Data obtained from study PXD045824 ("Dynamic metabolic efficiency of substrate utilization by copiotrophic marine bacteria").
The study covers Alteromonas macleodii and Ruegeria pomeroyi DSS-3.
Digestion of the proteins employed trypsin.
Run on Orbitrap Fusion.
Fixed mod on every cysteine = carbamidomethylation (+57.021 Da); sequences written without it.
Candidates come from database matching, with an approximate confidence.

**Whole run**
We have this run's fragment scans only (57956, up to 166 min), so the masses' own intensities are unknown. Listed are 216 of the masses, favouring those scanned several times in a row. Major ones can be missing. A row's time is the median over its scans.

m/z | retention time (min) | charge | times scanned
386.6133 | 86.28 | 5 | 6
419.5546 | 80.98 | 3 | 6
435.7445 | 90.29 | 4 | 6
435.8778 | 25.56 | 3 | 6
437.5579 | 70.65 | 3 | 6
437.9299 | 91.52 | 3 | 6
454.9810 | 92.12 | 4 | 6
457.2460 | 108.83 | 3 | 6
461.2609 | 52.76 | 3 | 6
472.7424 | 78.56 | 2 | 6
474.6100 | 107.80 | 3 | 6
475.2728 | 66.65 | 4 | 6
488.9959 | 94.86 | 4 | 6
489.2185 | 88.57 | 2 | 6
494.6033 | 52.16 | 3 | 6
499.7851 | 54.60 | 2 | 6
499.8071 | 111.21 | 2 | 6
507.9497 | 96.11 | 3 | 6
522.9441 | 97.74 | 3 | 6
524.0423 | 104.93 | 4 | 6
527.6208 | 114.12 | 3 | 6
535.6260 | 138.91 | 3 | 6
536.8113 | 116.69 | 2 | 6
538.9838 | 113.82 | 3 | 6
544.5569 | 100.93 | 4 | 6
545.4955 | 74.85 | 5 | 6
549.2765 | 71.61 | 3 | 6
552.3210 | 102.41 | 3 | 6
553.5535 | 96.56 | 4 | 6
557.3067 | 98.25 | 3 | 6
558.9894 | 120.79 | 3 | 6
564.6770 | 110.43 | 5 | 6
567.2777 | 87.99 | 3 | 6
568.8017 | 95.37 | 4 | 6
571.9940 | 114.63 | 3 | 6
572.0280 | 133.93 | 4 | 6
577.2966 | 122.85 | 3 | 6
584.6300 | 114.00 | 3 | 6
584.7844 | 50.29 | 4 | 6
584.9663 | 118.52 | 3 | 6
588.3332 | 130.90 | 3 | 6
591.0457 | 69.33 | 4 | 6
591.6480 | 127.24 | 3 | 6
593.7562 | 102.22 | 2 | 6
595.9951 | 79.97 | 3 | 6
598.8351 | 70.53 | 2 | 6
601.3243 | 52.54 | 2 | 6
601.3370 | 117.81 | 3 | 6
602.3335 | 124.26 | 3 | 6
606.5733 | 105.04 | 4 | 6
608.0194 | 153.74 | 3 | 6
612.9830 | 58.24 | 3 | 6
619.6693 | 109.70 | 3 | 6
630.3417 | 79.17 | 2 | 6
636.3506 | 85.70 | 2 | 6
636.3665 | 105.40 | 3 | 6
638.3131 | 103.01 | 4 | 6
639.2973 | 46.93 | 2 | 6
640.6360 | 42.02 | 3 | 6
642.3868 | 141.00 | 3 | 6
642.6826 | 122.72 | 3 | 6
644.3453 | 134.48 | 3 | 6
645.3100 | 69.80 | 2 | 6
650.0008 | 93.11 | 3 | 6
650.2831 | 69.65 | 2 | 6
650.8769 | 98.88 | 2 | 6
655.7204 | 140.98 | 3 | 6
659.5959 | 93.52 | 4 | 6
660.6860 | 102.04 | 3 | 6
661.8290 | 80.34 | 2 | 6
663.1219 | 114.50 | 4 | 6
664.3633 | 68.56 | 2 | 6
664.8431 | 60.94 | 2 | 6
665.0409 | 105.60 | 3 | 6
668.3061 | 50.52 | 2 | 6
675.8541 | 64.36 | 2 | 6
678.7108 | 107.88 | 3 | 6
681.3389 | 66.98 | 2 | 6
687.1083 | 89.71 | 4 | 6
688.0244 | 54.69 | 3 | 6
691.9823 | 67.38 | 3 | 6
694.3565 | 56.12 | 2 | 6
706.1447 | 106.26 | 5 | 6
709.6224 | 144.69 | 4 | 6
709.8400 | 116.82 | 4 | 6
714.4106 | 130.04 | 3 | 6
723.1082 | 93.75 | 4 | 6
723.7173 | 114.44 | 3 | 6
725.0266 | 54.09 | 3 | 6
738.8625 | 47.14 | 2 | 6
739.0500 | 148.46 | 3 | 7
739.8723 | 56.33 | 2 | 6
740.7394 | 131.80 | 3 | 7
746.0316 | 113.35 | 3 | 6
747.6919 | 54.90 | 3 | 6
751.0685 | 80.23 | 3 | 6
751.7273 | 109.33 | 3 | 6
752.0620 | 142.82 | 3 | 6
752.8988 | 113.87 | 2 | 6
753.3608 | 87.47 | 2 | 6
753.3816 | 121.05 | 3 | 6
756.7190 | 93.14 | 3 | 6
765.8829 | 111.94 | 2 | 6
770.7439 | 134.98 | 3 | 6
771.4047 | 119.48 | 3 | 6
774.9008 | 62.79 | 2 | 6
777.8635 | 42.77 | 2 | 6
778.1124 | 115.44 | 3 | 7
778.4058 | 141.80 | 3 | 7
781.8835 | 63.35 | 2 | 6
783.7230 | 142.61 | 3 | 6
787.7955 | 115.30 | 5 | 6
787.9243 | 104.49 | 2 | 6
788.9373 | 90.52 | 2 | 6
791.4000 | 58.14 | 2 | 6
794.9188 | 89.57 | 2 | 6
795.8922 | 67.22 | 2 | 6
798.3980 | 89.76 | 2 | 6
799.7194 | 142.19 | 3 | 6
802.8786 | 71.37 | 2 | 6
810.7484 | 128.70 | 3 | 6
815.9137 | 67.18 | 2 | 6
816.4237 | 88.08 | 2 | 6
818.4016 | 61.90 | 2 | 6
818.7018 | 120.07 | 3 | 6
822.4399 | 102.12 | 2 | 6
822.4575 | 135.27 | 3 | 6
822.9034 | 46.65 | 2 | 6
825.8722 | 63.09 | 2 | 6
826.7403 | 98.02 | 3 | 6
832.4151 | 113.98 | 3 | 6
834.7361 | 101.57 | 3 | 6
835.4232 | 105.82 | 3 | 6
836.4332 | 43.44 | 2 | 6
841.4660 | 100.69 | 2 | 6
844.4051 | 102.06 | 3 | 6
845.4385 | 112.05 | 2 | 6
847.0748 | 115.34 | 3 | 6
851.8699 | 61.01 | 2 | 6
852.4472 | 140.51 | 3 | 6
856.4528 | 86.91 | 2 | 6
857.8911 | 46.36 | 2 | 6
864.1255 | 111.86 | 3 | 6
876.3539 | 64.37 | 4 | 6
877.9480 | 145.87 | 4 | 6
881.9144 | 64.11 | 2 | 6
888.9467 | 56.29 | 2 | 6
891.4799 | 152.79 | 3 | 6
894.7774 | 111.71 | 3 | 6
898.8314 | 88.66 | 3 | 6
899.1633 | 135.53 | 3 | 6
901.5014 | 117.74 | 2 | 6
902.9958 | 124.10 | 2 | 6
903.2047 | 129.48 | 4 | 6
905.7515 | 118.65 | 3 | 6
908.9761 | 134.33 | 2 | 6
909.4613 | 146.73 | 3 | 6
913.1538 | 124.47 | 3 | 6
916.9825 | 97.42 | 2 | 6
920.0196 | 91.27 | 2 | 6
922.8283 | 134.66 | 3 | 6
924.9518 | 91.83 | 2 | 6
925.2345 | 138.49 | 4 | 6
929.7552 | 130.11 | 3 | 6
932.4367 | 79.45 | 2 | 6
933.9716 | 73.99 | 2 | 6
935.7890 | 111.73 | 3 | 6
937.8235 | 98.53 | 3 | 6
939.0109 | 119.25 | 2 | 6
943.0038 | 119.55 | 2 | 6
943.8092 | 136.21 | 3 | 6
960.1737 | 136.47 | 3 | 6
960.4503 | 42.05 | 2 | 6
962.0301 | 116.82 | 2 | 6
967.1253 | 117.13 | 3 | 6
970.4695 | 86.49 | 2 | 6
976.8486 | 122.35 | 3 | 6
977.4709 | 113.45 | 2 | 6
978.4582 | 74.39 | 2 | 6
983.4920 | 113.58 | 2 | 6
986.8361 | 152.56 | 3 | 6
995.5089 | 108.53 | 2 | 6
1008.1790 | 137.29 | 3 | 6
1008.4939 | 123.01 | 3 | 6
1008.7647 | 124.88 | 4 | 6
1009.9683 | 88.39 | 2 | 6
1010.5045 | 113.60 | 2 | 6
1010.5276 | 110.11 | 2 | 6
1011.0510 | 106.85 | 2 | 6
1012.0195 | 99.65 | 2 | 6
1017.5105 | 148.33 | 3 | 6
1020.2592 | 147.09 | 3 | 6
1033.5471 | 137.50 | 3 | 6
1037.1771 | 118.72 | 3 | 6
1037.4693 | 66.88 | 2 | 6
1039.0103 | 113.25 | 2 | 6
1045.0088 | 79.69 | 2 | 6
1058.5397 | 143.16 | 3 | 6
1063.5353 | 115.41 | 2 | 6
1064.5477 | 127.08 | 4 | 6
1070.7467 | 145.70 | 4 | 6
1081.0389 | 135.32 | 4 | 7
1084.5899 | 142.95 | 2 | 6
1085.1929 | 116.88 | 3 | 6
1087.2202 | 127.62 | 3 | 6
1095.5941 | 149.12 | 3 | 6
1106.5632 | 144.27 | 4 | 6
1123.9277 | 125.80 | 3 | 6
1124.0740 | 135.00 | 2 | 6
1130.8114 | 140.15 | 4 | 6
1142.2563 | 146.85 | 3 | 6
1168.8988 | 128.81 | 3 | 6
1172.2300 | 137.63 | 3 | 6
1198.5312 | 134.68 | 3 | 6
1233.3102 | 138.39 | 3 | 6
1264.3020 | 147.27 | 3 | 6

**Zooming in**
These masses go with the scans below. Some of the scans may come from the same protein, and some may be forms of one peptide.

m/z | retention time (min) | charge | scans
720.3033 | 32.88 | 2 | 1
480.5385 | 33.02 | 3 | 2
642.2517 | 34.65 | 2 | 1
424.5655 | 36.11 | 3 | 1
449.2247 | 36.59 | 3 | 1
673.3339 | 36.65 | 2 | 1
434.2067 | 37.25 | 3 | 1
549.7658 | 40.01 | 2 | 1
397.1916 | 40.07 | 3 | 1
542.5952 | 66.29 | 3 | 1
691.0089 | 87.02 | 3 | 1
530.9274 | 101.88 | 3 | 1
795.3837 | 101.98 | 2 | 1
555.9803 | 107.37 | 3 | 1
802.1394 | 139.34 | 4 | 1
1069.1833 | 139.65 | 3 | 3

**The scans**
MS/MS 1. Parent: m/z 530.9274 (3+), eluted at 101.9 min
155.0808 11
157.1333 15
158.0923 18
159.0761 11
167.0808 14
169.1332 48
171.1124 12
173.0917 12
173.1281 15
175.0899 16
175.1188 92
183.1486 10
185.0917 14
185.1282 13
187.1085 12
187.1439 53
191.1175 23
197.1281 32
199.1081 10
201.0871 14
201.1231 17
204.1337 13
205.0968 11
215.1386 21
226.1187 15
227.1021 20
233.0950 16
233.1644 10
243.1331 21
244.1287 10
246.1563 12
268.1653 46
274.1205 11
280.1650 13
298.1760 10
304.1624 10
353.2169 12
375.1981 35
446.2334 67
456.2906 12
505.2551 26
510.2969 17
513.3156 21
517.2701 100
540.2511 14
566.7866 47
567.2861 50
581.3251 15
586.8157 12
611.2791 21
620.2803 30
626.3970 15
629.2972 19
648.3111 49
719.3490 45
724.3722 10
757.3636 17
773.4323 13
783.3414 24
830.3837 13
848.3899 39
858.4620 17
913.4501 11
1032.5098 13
Sequences that fit:
  EMTPVAIEAMAAAER with an M+1 precursor - secure, 99%
Source protein: Tetratricopeptide repeat protein 38 (SPO2887, Q5LPG1)
Annotated peaks:
175.1188  y1
304.1624  y2
375.1981  y3
446.2334  y4
517.2701  y5
648.3111  y6
719.3490  y7
848.3899  y8
1032.5098  y10
629.2972  b6
158.0923  y1-17
830.3837  y8-18
540.2511  b5-18
611.2791  b6-18
724.3722  b7-18
233.0950  a2
268.1653  int PVA
274.1205  int AMA
280.1650  int TPV-18
298.1760  int TPV
581.3251  int PVAIEA

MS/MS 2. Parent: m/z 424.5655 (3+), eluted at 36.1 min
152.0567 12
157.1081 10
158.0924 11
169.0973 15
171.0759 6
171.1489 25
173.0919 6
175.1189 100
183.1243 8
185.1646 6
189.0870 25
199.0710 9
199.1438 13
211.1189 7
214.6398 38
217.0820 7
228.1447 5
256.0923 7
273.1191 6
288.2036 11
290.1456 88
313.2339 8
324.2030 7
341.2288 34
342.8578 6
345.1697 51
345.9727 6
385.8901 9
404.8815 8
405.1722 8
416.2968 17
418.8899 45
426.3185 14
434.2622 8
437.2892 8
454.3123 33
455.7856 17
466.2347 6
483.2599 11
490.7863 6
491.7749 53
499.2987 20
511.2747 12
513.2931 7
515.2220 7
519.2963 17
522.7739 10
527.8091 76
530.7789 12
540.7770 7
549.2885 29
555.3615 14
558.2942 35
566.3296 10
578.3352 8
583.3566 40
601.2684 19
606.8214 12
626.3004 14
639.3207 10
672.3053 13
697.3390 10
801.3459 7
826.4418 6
Sequences that fit:
  RALIEAGRDDR - secure, 99%
Source protein: Tetratricopeptide repeat protein 38 (SPO2887, Q5LPG1)
Annotated peaks:
175.1189  y1
290.1456  y2
405.1722  y3
345.1697  y6^2
466.2347  y8^2
522.7739  y9^2
558.2942  y10^2
228.1447  b2
341.2288  b3
454.3123  b4
583.3566  b5
434.2622  b8^2
491.7749  b9^2
549.2885  b10^2
157.1081  y1-18
158.0924  y1-17
273.1191  y2-17
601.2684  y5-17
672.3053  y6-17
801.3459  y7-17
211.1189  b2-17
324.2030  b3-17
437.2892  b4-17
566.3296  b5-17
483.2599  b9-17^2
540.7770  b10-17^2
313.2339  a3
426.3185  a4
555.3615  a5
418.8899  parent-17^3

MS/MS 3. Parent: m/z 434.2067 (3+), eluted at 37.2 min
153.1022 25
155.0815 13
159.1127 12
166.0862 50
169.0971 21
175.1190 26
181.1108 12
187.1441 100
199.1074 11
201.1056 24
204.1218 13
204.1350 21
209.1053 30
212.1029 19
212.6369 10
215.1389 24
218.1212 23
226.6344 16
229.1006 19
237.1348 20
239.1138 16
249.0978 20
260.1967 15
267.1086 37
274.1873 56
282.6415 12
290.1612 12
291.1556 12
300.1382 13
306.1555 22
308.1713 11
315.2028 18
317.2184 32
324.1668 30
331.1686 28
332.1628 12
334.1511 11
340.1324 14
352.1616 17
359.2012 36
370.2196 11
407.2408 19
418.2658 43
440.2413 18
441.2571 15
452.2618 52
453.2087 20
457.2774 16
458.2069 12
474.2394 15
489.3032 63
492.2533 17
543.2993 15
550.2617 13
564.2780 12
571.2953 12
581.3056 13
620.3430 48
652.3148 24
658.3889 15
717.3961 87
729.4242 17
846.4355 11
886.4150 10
Sequences that fit:
  VM[Oxidation]PAYAPDHAGR - probable, 90%
Source protein: Tetratricopeptide repeat protein 38 (SPO2887, Q5LPG1)
Annotated peaks:
175.1190  y1
440.2413  y4
652.3148  y6
886.4150  y8
229.1006  b2-18
Looks chimeric with: KSVHEPMATGLK (3+), giving y2 260.1967, b3 315.2028, y3 317.2184, y4 418.2658, b4 452.2618, y5 489.3032, b5 581.3056, y6 620.3430, y7 717.3961, y8 846.4355

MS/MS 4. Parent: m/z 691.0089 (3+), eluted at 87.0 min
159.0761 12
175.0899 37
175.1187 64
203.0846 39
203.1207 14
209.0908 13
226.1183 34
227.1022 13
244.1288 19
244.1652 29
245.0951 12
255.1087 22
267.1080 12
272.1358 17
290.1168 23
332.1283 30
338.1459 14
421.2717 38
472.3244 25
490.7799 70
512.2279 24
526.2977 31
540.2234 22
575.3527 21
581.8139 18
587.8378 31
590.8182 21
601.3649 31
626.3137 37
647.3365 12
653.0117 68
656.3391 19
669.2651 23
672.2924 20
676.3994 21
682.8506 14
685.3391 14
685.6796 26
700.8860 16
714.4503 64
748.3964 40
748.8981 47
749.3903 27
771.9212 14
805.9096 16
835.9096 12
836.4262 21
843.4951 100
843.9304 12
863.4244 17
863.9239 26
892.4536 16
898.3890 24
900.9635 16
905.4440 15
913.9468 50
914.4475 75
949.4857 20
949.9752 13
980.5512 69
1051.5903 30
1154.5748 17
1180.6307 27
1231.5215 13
Sequences that fit:
  DKTDDYRDISNATSLLSR with an M+1 precursor - probable, 90%
Source protein: Tetratricopeptide repeat protein 38 (SPO2887, Q5LPG1)
Annotated peaks:
175.1187  y1
575.3527  y5
676.3994  y6
748.3964  y13^2
805.9096  y14^2
863.4244  y15^2
913.9468  y16^2
244.1288  b2
226.1183  b2-18
227.1022  b2-17
748.8981  y13^2 isotope
863.9239  y15^2 isotope
914.4475  y16^2 isotope

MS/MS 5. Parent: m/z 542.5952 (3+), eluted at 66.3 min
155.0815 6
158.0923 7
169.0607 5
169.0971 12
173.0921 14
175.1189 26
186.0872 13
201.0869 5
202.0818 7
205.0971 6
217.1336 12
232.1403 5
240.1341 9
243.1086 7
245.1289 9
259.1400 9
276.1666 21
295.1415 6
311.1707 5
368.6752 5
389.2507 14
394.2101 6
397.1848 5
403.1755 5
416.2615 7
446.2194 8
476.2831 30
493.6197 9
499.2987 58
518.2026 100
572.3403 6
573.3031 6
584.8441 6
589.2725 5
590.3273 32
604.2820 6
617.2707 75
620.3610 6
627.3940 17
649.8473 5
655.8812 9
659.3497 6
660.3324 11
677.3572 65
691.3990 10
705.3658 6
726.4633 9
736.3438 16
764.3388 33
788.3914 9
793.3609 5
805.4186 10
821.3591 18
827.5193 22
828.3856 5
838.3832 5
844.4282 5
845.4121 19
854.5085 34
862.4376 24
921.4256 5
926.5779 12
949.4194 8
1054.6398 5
Sequences that fit:
  MRDDVFGQSNSLTR - secure, 99%
Source protein: Tetratricopeptide repeat protein 38 (SPO2887, Q5LPG1)
Annotated peaks:
175.1189  y1
276.1666  y2
389.2507  y3
476.2831  y4
590.3273  y5
677.3572  y6
805.4186  y7
862.4376  y8
403.1755  b3
518.2026  b4
617.2707  b5
764.3388  b6
821.3591  b7
949.4194  b8
158.0923  y1-17
259.1400  y2-17
573.3031  y5-17
659.3497  y6-18
660.3324  y6-17
788.3914  y7-17
394.2101  y7-18^2
844.4282  y8-18
845.4121  y8-17
589.2725  a5
736.3438  a6
793.3609  a7
921.4256  a8
186.0872  int GQ
202.0818  int SN
205.0971  int FG

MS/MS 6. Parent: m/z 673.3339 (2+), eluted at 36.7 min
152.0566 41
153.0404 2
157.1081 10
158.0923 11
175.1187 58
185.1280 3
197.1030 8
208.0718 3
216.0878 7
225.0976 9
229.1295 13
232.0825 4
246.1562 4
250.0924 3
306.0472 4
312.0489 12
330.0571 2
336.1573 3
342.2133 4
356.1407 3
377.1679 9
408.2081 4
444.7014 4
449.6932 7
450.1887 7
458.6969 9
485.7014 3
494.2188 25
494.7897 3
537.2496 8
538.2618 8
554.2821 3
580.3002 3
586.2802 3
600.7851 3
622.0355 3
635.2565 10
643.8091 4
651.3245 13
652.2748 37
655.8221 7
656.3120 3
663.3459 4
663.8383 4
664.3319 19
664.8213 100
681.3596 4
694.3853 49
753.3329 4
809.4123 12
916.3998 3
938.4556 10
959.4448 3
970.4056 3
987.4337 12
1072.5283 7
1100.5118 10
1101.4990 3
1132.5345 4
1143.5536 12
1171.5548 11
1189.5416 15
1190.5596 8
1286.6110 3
Sequences that fit:
  RGGHEDTYALAR - secure, 99%
Source protein: Tetratricopeptide repeat protein 38 (SPO2887, Q5LPG1)
Annotated peaks:
175.1187  y1
246.1562  y2
694.3853  y6
809.4123  y7
938.4556  y8
538.2618  y9^2
1132.5345  y10
1189.5416  y11
408.2081  b4
537.2496  b5
652.2748  b6
753.3329  b7
377.1679  b7^2
916.3998  b8
458.6969  b8^2
987.4337  b9
494.2188  b9^2
1100.5118  b10
1171.5548  b11
586.2802  b11^2
157.1081  y1-18
158.0923  y1-17
229.1295  y2-17
342.2133  y3-17
197.1030  b2-17
635.2565  b6-17
449.6932  b8-18^2
450.1887  b8-17^2
970.4056  b9-17
485.7014  b9-17^2
1143.5536  a11
664.3319  parent-18^2
664.8213  parent-17^2
185.1280  int AL
336.1573  int TYA

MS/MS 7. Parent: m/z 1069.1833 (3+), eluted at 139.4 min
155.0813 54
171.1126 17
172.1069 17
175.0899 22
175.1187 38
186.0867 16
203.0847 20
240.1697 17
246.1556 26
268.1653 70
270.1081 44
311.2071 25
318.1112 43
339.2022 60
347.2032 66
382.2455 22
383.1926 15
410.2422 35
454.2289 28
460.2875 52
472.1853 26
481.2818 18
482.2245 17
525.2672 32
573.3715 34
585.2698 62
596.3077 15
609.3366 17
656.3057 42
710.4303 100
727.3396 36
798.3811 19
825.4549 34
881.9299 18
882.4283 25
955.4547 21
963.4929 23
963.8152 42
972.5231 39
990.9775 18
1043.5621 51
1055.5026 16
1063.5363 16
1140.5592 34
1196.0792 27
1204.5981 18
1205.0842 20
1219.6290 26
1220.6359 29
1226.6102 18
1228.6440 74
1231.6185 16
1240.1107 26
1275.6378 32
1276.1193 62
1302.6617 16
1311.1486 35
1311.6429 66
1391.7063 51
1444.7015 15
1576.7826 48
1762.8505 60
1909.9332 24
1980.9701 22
Sequences that fit:
  MADPGLAAAQGLEAFGEGQYGQAFDHLLTAR - secure, 99%
Source protein: Tetratricopeptide repeat protein 38 (SPO2887, Q5LPG1)
Annotated peaks:
175.1187  y1
246.1556  y2
347.2032  y3
460.2875  y4
573.3715  y5
710.4303  y6
825.4549  y7
972.5231  y8
1043.5621  y9
1228.6440  y11
1391.7063  y12
1576.7826  y14
1762.8505  y16
881.9299  y16^2
1909.9332  y17
955.4547  y17^2
1980.9701  y18
990.9775  y18^2
1055.5026  y19^2
1140.5592  y21^2
1240.1107  y23^2
1311.1486  y25^2
203.0847  b2
318.1112  b3
472.1853  b5
585.2698  b6
656.3057  b7
727.3396  b8
798.3811  b9
1196.0792  y22-17^2
175.0899  a2
155.0813  int PG
171.1126  int GL
186.0867  int QG
268.1653  int PGL
270.1081  int DPG
339.2022  int PGLA
383.1926  int DPGL
410.2422  int PGLAA
882.4283  y16^2 isotope
1311.6429  y25^2 isotope

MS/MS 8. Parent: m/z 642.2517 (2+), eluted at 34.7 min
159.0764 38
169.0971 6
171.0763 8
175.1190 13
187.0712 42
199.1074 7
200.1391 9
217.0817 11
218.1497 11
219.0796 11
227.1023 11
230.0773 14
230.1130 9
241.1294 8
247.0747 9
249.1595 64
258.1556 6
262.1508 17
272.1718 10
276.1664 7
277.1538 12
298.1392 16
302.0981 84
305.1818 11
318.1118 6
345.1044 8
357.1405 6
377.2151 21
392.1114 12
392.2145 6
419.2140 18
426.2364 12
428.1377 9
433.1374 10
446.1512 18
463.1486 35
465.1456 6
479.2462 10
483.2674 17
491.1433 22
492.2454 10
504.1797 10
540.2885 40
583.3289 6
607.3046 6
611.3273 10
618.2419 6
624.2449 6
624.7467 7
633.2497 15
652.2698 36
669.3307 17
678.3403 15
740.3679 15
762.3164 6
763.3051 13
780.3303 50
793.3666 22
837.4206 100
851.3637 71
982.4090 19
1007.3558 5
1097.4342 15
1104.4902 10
Sequences that fit:
  DADMAQCDTTR - secure, 99%
Source protein: Tetratricopeptide repeat protein 38 (SPO2887, Q5LPG1)
Annotated peaks:
175.1190  y1
276.1664  y2
377.2151  y3
492.2454  y4
652.2698  y5
780.3303  y6
851.3637  y7
982.4090  y8
1097.4342  y9
187.0712  b2
302.0981  b3
433.1374  b4
504.1797  b5
258.1556  y2-18
762.3164  y6-18
763.3051  y6-17
159.0764  a2
633.2497  parent-18^2
217.0817  int DT
219.0796  int DM-28
247.0747  int DM
318.1118  int ADM
Looks chimeric with: GGDDTPAEGPNPR (2+), giving b3 230.0773, y2 272.1718, b4 345.1044, b5 446.1512, y4 483.2674, y5 540.2885, y6 669.3307, y7 740.3679, y8 837.4206

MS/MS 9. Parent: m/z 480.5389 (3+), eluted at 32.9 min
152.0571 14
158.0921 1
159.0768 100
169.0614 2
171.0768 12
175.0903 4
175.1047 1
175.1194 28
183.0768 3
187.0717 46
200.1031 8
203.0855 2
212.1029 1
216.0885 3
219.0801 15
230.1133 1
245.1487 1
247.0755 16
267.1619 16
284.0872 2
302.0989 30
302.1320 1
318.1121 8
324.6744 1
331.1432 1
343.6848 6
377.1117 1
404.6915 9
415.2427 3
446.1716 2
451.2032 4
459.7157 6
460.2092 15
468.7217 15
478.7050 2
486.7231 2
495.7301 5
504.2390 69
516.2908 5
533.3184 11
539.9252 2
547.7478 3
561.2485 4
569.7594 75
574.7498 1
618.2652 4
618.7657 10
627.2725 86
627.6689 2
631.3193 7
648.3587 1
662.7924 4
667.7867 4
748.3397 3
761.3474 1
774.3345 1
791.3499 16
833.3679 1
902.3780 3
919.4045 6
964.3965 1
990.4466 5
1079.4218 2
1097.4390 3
Relative to scan 8, the neutral mass is about 156.11 Da heavier. Recurring here: scan 8's b2, b3 and y1. Shifted by that mass: that scan's y3 to 533.3184 (y4 here).
Sequences that fit:
  DADMAQCDTTRR - secure, 99%
Source protein: Tetratricopeptide repeat protein 38 (SPO2887, Q5LPG1)
Annotated peaks:
175.1194  y1
533.3184  y4
267.1619  y4^2
324.6744  y5^2
404.6915  y6^2
468.7217  y7^2
504.2390  y8^2
569.7594  y9^2
627.2725  y10^2
662.7924  y11^2
187.0717  b2
302.0989  b3
158.0921  y1-17
415.2427  y3-17
516.2908  y4-17
631.3193  y5-17
791.3499  y6-17
919.4045  y7-17
459.7157  y7-18^2
460.2092  y7-17^2
990.4466  y8-17
495.7301  y8-17^2
561.2485  y9-17^2
618.2652  y10-18^2
618.7657  y10-17^2
169.0614  b2-18
284.0872  b3-18
159.0768  a2
175.0903  int MA-28
200.1031  int AQ
203.0855  int MA
219.0801  int DM-28
247.0755  int DM
318.1121  int ADM
331.1432  int MAQ
377.1117  int CDT
446.1716  int DMAQ

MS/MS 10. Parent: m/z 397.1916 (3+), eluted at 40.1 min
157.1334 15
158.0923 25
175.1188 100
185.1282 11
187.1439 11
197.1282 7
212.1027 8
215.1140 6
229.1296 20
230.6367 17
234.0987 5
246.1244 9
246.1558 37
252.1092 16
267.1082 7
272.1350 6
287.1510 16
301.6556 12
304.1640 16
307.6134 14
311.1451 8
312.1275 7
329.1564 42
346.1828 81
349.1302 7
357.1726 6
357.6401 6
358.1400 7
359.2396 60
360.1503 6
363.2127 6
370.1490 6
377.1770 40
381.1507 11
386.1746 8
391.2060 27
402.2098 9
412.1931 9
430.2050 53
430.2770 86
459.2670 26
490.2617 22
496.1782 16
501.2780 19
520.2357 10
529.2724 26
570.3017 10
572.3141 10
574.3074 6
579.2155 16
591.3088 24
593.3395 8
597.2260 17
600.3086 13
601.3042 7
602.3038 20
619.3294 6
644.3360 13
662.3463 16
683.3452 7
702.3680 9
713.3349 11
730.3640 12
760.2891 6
Compared with scan 6, this peptide measures about 156.10 Da lighter. Shared peaks include scan 6's y1 and y2. Moved by the same mass: that scan's b4 to 252.1092 (b3 here), b5 to 381.1507 (b4 here), b6 to 496.1782 (b5 here), b7 to 597.2260 (b6 here), b8 to 760.2891 (b7 here).
Sequences that fit:
  GGHEDTYALAR - secure, 99%
Source protein: Tetratricopeptide repeat protein 38 (SPO2887, Q5LPG1)
Annotated peaks:
175.1188  y1
246.1558  y2
359.2396  y3
430.2770  y4
593.3395  y5
252.1092  b3
381.1507  b4
496.1782  b5
597.2260  b6
760.2891  b7
158.0923  y1-17
229.1296  y2-17
234.0987  b3-18
579.2155  b6-18
Looks chimeric with: RGDTVATLSDR (3+), giving b3 329.1564, y3 377.1770, b4 430.2050, y4 490.2617, b5 529.2724, y5 591.3088, b6 600.3086, y6 662.3463

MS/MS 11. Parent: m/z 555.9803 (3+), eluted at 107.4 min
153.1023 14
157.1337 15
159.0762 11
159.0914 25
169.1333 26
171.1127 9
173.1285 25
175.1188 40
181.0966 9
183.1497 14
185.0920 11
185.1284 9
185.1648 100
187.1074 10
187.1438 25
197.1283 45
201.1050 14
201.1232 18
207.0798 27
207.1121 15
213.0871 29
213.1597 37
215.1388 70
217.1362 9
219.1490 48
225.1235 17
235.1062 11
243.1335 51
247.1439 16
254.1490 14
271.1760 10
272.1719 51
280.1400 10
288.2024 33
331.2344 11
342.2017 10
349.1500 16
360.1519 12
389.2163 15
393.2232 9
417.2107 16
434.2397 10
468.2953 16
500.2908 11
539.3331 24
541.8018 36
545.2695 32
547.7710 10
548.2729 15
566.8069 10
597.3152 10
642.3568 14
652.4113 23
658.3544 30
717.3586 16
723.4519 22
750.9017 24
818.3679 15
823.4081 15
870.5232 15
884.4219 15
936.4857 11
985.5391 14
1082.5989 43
Sequences that fit:
  VLELEPDFALAHAIK - secure, 99%
Source protein: Tetratricopeptide repeat protein 38 (SPO2887, Q5LPG1)
Annotated peaks:
331.2344  y3
468.2953  y4
539.3331  y5
652.4113  y6
723.4519  y7
870.5232  y8
985.5391  y9
1082.5989  y10
541.8018  y10^2
213.1597  b2
342.2017  b3
597.3152  y11-18^2
185.1648  a2
280.1400  int AHA
393.2232  int ALAH

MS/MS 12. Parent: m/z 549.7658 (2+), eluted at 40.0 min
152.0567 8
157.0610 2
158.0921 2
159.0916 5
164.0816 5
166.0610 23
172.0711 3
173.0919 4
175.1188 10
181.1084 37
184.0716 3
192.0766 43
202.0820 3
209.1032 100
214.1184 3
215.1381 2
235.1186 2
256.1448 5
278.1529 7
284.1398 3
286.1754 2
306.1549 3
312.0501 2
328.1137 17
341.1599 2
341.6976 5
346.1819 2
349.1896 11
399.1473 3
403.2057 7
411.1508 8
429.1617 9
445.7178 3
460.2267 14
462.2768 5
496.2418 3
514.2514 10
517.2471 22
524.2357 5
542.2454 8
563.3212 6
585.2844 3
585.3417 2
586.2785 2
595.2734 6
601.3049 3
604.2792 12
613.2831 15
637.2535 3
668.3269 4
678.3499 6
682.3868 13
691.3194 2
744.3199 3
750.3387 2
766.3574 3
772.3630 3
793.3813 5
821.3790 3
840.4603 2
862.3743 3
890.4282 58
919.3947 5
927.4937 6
Sequences that fit:
  AHPDDTLAMK - secure, 99%
Source protein: Tetratricopeptide repeat protein 38 (SPO2887, Q5LPG1)
Annotated peaks:
278.1529  y2
349.1896  y3
462.2768  y4
563.3212  y5
678.3499  y6
793.3813  y7
890.4282  y8
445.7178  y8^2
514.2514  y9^2
209.1032  b2
306.1549  b3
637.2535  b6
750.3387  b7
821.3790  b8
181.1084  a2
215.1381  int TL
235.1186  int HP
286.1754  int TLA
328.1137  int PDD
429.1617  int PDDT
542.2454  int PDDTL
613.2831  int PDDTLA
Looks chimeric with: AGNSGGPWGGGGSSGGGGNR (3+), giving y1 175.1188, y3 346.1819, y4 403.2057, y5 460.2267, y6 517.2471, y7 604.2792, y11 862.3743, y12 919.3947

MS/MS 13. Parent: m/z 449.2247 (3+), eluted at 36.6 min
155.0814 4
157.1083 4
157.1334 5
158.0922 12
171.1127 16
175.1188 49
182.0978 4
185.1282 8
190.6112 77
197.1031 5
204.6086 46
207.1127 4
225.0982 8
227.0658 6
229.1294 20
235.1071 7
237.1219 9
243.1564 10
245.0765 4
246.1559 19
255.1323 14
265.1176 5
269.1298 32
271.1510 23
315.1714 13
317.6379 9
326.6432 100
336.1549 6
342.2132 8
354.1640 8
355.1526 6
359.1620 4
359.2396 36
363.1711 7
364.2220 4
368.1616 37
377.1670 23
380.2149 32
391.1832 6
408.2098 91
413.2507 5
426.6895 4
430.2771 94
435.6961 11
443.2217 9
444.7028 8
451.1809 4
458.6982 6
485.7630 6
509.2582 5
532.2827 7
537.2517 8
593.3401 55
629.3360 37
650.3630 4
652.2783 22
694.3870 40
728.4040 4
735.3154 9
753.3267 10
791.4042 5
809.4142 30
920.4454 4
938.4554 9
The same neutral mass as scan 6, in a different charge state and at about the same time. Shared peaks include that scan's b7, b7^2, b8^2, y1, y2, y6, y7 and y8.
Sequences that fit:
  RGGHEDTYALAR - secure, 99%
Source protein: Tetratricopeptide repeat protein 38 (SPO2887, Q5LPG1)
Annotated peaks:
175.1188  y1
246.1559  y2
359.2396  y3
430.2771  y4
593.3401  y5
694.3870  y6
809.4142  y7
938.4554  y8
271.1510  b3
408.2098  b4
204.6086  b4^2
537.2517  b5
269.1298  b5^2
652.2783  b6
326.6432  b6^2
753.3267  b7
377.1670  b7^2
458.6982  b8^2
157.1083  y1-18
158.0922  y1-17
229.1294  y2-17
342.2132  y3-17
413.2507  y4-17
791.4042  y7-18
920.4454  y8-18
197.1031  b2-17
391.1832  b4-17
317.6379  b6-18^2
735.3154  b7-18
368.1616  b7-18^2
243.1564  a3
380.2149  a4
509.2582  a5
443.2217  parent-18^3
157.1334  int AL-28
185.1282  int AL
207.1127  int YA-28
227.0658  int ED-18
235.1071  int YA
237.1219  int TY-28
245.0765  int ED
265.1176  int TY
336.1549  int TYA
451.1809  int DTYA

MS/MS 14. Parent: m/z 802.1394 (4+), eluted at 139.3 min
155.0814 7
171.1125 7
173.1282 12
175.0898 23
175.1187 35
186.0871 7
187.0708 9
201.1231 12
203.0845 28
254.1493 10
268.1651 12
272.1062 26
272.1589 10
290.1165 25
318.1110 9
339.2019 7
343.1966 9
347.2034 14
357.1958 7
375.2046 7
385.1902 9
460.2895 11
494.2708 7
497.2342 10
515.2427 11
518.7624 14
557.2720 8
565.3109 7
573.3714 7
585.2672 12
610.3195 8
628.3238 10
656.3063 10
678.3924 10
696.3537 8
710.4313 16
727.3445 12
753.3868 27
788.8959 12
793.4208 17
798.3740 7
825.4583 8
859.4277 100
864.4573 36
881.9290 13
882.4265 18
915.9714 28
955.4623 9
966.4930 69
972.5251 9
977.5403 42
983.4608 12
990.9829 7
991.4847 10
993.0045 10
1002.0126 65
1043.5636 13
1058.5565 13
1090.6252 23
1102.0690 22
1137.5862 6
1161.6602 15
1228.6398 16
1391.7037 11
The same neutral mass as scan 7, in a different charge state and at about the same time. Recurring here: scan 7's y7, y8, y9, y11, y12, y16^2, y17^2 and y18^2.
Sequences that fit:
  MADPGLAAAQGLEAFGEGQYGQAFDHLLTAR - secure, 99%
Source protein: Tetratricopeptide repeat protein 38 (SPO2887, Q5LPG1)
Annotated peaks:
175.1187  y1
347.2034  y3
460.2895  y4
573.3714  y5
710.4313  y6
825.4583  y7
972.5251  y8
1043.5636  y9
1228.6398  y11
1391.7037  y12
696.3537  y12^2
788.8959  y14^2
881.9290  y16^2
955.4623  y17^2
990.9829  y18^2
203.0845  b2
318.1110  b3
585.2672  b6
656.3063  b7
727.3445  b8
798.3740  b9
983.4608  b11
175.0898  a2
290.1165  a3
557.2720  a6
268.1651  int PGL
339.2019  int PGLA
882.4265  y16^2 isotope
991.4847  y18^2 isotope
Looks chimeric with: IGGSEALLADLAATFR (2+), giving b2 171.1125, y4 494.2708, b6 515.2427, y5 565.3109, y6 678.3924, y7 793.4208, y8 864.4573, y9 977.5403, y10 1090.6252, y11 1161.6602

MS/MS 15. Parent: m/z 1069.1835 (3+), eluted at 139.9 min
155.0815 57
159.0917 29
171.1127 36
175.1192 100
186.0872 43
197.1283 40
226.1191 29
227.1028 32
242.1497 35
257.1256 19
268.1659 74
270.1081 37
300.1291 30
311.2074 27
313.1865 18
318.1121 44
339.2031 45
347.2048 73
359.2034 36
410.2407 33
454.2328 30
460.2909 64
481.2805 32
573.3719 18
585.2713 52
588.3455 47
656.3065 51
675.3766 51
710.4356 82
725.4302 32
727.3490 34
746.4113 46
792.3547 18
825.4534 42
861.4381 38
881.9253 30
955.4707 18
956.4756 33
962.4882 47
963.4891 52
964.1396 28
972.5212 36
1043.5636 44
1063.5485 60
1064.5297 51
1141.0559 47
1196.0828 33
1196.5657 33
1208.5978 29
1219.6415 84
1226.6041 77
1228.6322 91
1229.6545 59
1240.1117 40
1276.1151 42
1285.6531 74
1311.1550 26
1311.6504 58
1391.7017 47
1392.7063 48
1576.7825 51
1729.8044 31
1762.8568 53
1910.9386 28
The same neutral mass as scan 14, at another charge. The peaks in common include scan 14's y6, y7, y8, y9, y11, y12, y16^2 and y17^2.
Sequences that fit:
  MADPGLAAAQGLEAFGEGQYGQAFDHLLTAR - secure, 99%
Source protein: Tetratricopeptide repeat protein 38 (SPO2887, Q5LPG1)
Annotated peaks:
175.1192  y1
347.2048  y3
460.2909  y4
573.3719  y5
710.4356  y6
825.4534  y7
972.5212  y8
1043.5636  y9
1228.6322  y11
1391.7017  y12
1576.7825  y14
1762.8568  y16
881.9253  y16^2
955.4707  y17^2
1240.1117  y23^2
1311.1550  y25^2
963.4891  y28^3
318.1121  b3
585.2713  b6
656.3065  b7
727.3490  b8
1196.0828  y22-17^2
242.1497  int GLA
257.1256  int AQG
268.1659  int PGL
270.1081  int DPG
313.1865  int GLAA
339.2031  int PGLA
410.2407  int PGLAA
481.2805  int PGLAAA
1311.6504  y25^2 isotope
1392.7063  y12 isotope

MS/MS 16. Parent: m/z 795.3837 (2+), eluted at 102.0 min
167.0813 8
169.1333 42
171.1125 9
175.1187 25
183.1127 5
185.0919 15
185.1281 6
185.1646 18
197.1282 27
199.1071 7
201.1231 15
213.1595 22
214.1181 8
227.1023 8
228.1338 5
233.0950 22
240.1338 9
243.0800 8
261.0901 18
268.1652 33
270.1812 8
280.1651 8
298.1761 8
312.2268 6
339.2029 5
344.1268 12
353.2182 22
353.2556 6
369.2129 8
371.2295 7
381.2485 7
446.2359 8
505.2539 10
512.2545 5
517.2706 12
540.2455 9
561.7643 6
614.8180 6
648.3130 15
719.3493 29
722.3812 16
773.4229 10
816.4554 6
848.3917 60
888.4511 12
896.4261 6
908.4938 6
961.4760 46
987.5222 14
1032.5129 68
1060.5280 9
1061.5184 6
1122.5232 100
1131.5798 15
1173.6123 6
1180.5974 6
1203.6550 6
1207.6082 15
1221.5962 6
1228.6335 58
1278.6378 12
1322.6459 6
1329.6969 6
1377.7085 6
Sequences that fit:
  EMTPVAIEAMAAAER - secure, 99%
Source protein: Tetratricopeptide repeat protein 38 (SPO2887, Q5LPG1)
Annotated peaks:
175.1187  y1
446.2359  y4
517.2706  y5
648.3130  y6
719.3493  y7
848.3917  y8
961.4760  y9
1032.5129  y10
1131.5798  y11
1228.6335  y12
614.8180  y12^2
261.0901  b2
243.0800  b2-18
344.1268  b3-18
540.2455  b5-18
233.0950  a2
169.1333  int PV-28
171.1125  int VA
185.1281  int AI
197.1282  int PV
199.1071  int TP
214.1181  int AAA
268.1652  int PVA
280.1651  int TPV-18
298.1761  int TPV
369.2129  int TPVA
381.2485  int PVAI

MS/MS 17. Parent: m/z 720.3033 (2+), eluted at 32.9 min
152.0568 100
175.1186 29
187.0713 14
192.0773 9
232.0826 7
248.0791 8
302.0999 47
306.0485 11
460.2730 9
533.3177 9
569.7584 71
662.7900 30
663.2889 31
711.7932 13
The same neutral mass as scan 9, at another charge and at about the same time. Shared peaks include that scan's b2, b3, y1, y4, y9^2 and y11^2.
Sequences that fit:
  DADMAQCDTTRR - probable, 90%
Source protein: Tetratricopeptide repeat protein 38 (SPO2887, Q5LPG1)
Annotated peaks:
175.1186  y1
533.3177  y4
569.7584  y9^2
662.7900  y11^2
187.0713  b2
302.0999  b3
711.7932  parent-17^2
663.2889  y11^2 isotope

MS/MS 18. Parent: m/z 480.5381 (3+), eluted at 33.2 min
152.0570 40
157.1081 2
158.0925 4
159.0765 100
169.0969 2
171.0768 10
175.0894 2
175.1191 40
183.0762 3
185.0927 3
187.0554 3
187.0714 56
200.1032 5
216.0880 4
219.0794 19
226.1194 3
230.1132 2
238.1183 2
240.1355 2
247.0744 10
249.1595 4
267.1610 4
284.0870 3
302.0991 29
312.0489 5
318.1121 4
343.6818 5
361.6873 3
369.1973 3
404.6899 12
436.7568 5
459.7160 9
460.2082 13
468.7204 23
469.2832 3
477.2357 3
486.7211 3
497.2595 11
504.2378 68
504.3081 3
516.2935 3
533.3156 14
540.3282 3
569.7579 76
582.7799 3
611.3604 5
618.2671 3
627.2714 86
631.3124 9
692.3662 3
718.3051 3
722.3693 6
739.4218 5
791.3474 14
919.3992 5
The same neutral mass as scan 17, at another charge and at about the same time. Shared peaks include that scan's b2, b3, y1, y4 and y9^2.
Sequences that fit:
  DADMAQCDTTRR - secure, 99%
Source protein: Tetratricopeptide repeat protein 38 (SPO2887, Q5LPG1)
Annotated peaks:
175.1191  y1
533.3156  y4
267.1610  y4^2
404.6899  y6^2
468.7204  y7^2
504.2378  y8^2
569.7579  y9^2
627.2714  y10^2
187.0714  b2
302.0991  b3
157.1081  y1-18
158.0925  y1-17
516.2935  y4-17
631.3124  y5-17
791.3474  y6-17
919.3992  y7-17
459.7160  y7-18^2
460.2082  y7-17^2
618.2671  y10-18^2
284.0870  b3-18
159.0765  a2
200.1032  int AQ
219.0794  int DM-28
247.0744  int DM
318.1121  int ADM
Looks chimeric with: RLQAAAQKAPSAPQQGHR (4+), giving y3 369.1973, y4 497.2595, b5 540.3282, b6 611.3604, y6 722.3693, b7 739.4218

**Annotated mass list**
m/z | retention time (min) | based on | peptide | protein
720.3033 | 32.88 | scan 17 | DADMAQCDTTRR | Tetratricopeptide repeat protein 38 (Q5LPG1)
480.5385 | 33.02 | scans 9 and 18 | DADMAQCDTTRR | Tetratricopeptide repeat protein 38 (Q5LPG1)
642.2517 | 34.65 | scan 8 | DADMAQCDTTR | Tetratricopeptide repeat protein 38 (Q5LPG1)
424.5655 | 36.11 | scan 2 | RALIEAGRDDR | Tetratricopeptide repeat protein 38 (Q5LPG1)
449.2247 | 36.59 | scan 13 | RGGHEDTYALAR | Tetratricopeptide repeat protein 38 (Q5LPG1)
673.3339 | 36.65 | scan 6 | RGGHEDTYALAR | Tetratricopeptide repeat protein 38 (Q5LPG1)
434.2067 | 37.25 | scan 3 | VM[Oxidation]PAYAPDHAGR | Tetratricopeptide repeat protein 38 (Q5LPG1)
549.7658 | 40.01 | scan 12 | AHPDDTLAMK | Tetratricopeptide repeat protein 38 (Q5LPG1)
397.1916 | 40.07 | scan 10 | GGHEDTYALAR | Tetratricopeptide repeat protein 38 (Q5LPG1)
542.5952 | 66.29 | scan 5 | MRDDVFGQSNSLTR | Tetratricopeptide repeat protein 38 (Q5LPG1)
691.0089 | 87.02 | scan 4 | DKTDDYRDISNATSLLSR with an M+1 precursor | Tetratricopeptide repeat protein 38 (Q5LPG1)
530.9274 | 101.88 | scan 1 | EMTPVAIEAMAAAER with an M+1 precursor | Tetratricopeptide repeat protein 38 (Q5LPG1)
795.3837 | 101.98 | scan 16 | EMTPVAIEAMAAAER | Tetratricopeptide repeat protein 38 (Q5LPG1)
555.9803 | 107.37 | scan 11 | VLELEPDFALAHAIK | Tetratricopeptide repeat protein 38 (Q5LPG1)
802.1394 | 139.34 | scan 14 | MADPGLAAAQGLEAFGEGQYGQAFDHLLTAR | Tetratricopeptide repeat protein 38 (Q5LPG1)
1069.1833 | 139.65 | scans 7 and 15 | MADPGLAAAQGLEAFGEGQYGQAFDHLLTAR | Tetratricopeptide repeat protein 38 (Q5LPG1)

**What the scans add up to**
- Scans 1, 2, 3, 4, 5, 6, 7, 8, 9, 10, 11, 12, 13, 14, 15, 16, 17 and 18: 12 peptides of Tetratricopeptide repeat protein 38 (SPO2887, Q5LPG1). These scans cover residues 1-14, 42-56, 67-81, 120-129, 151-162, 265-282, 340-382 and 426-448 of its 456 residues.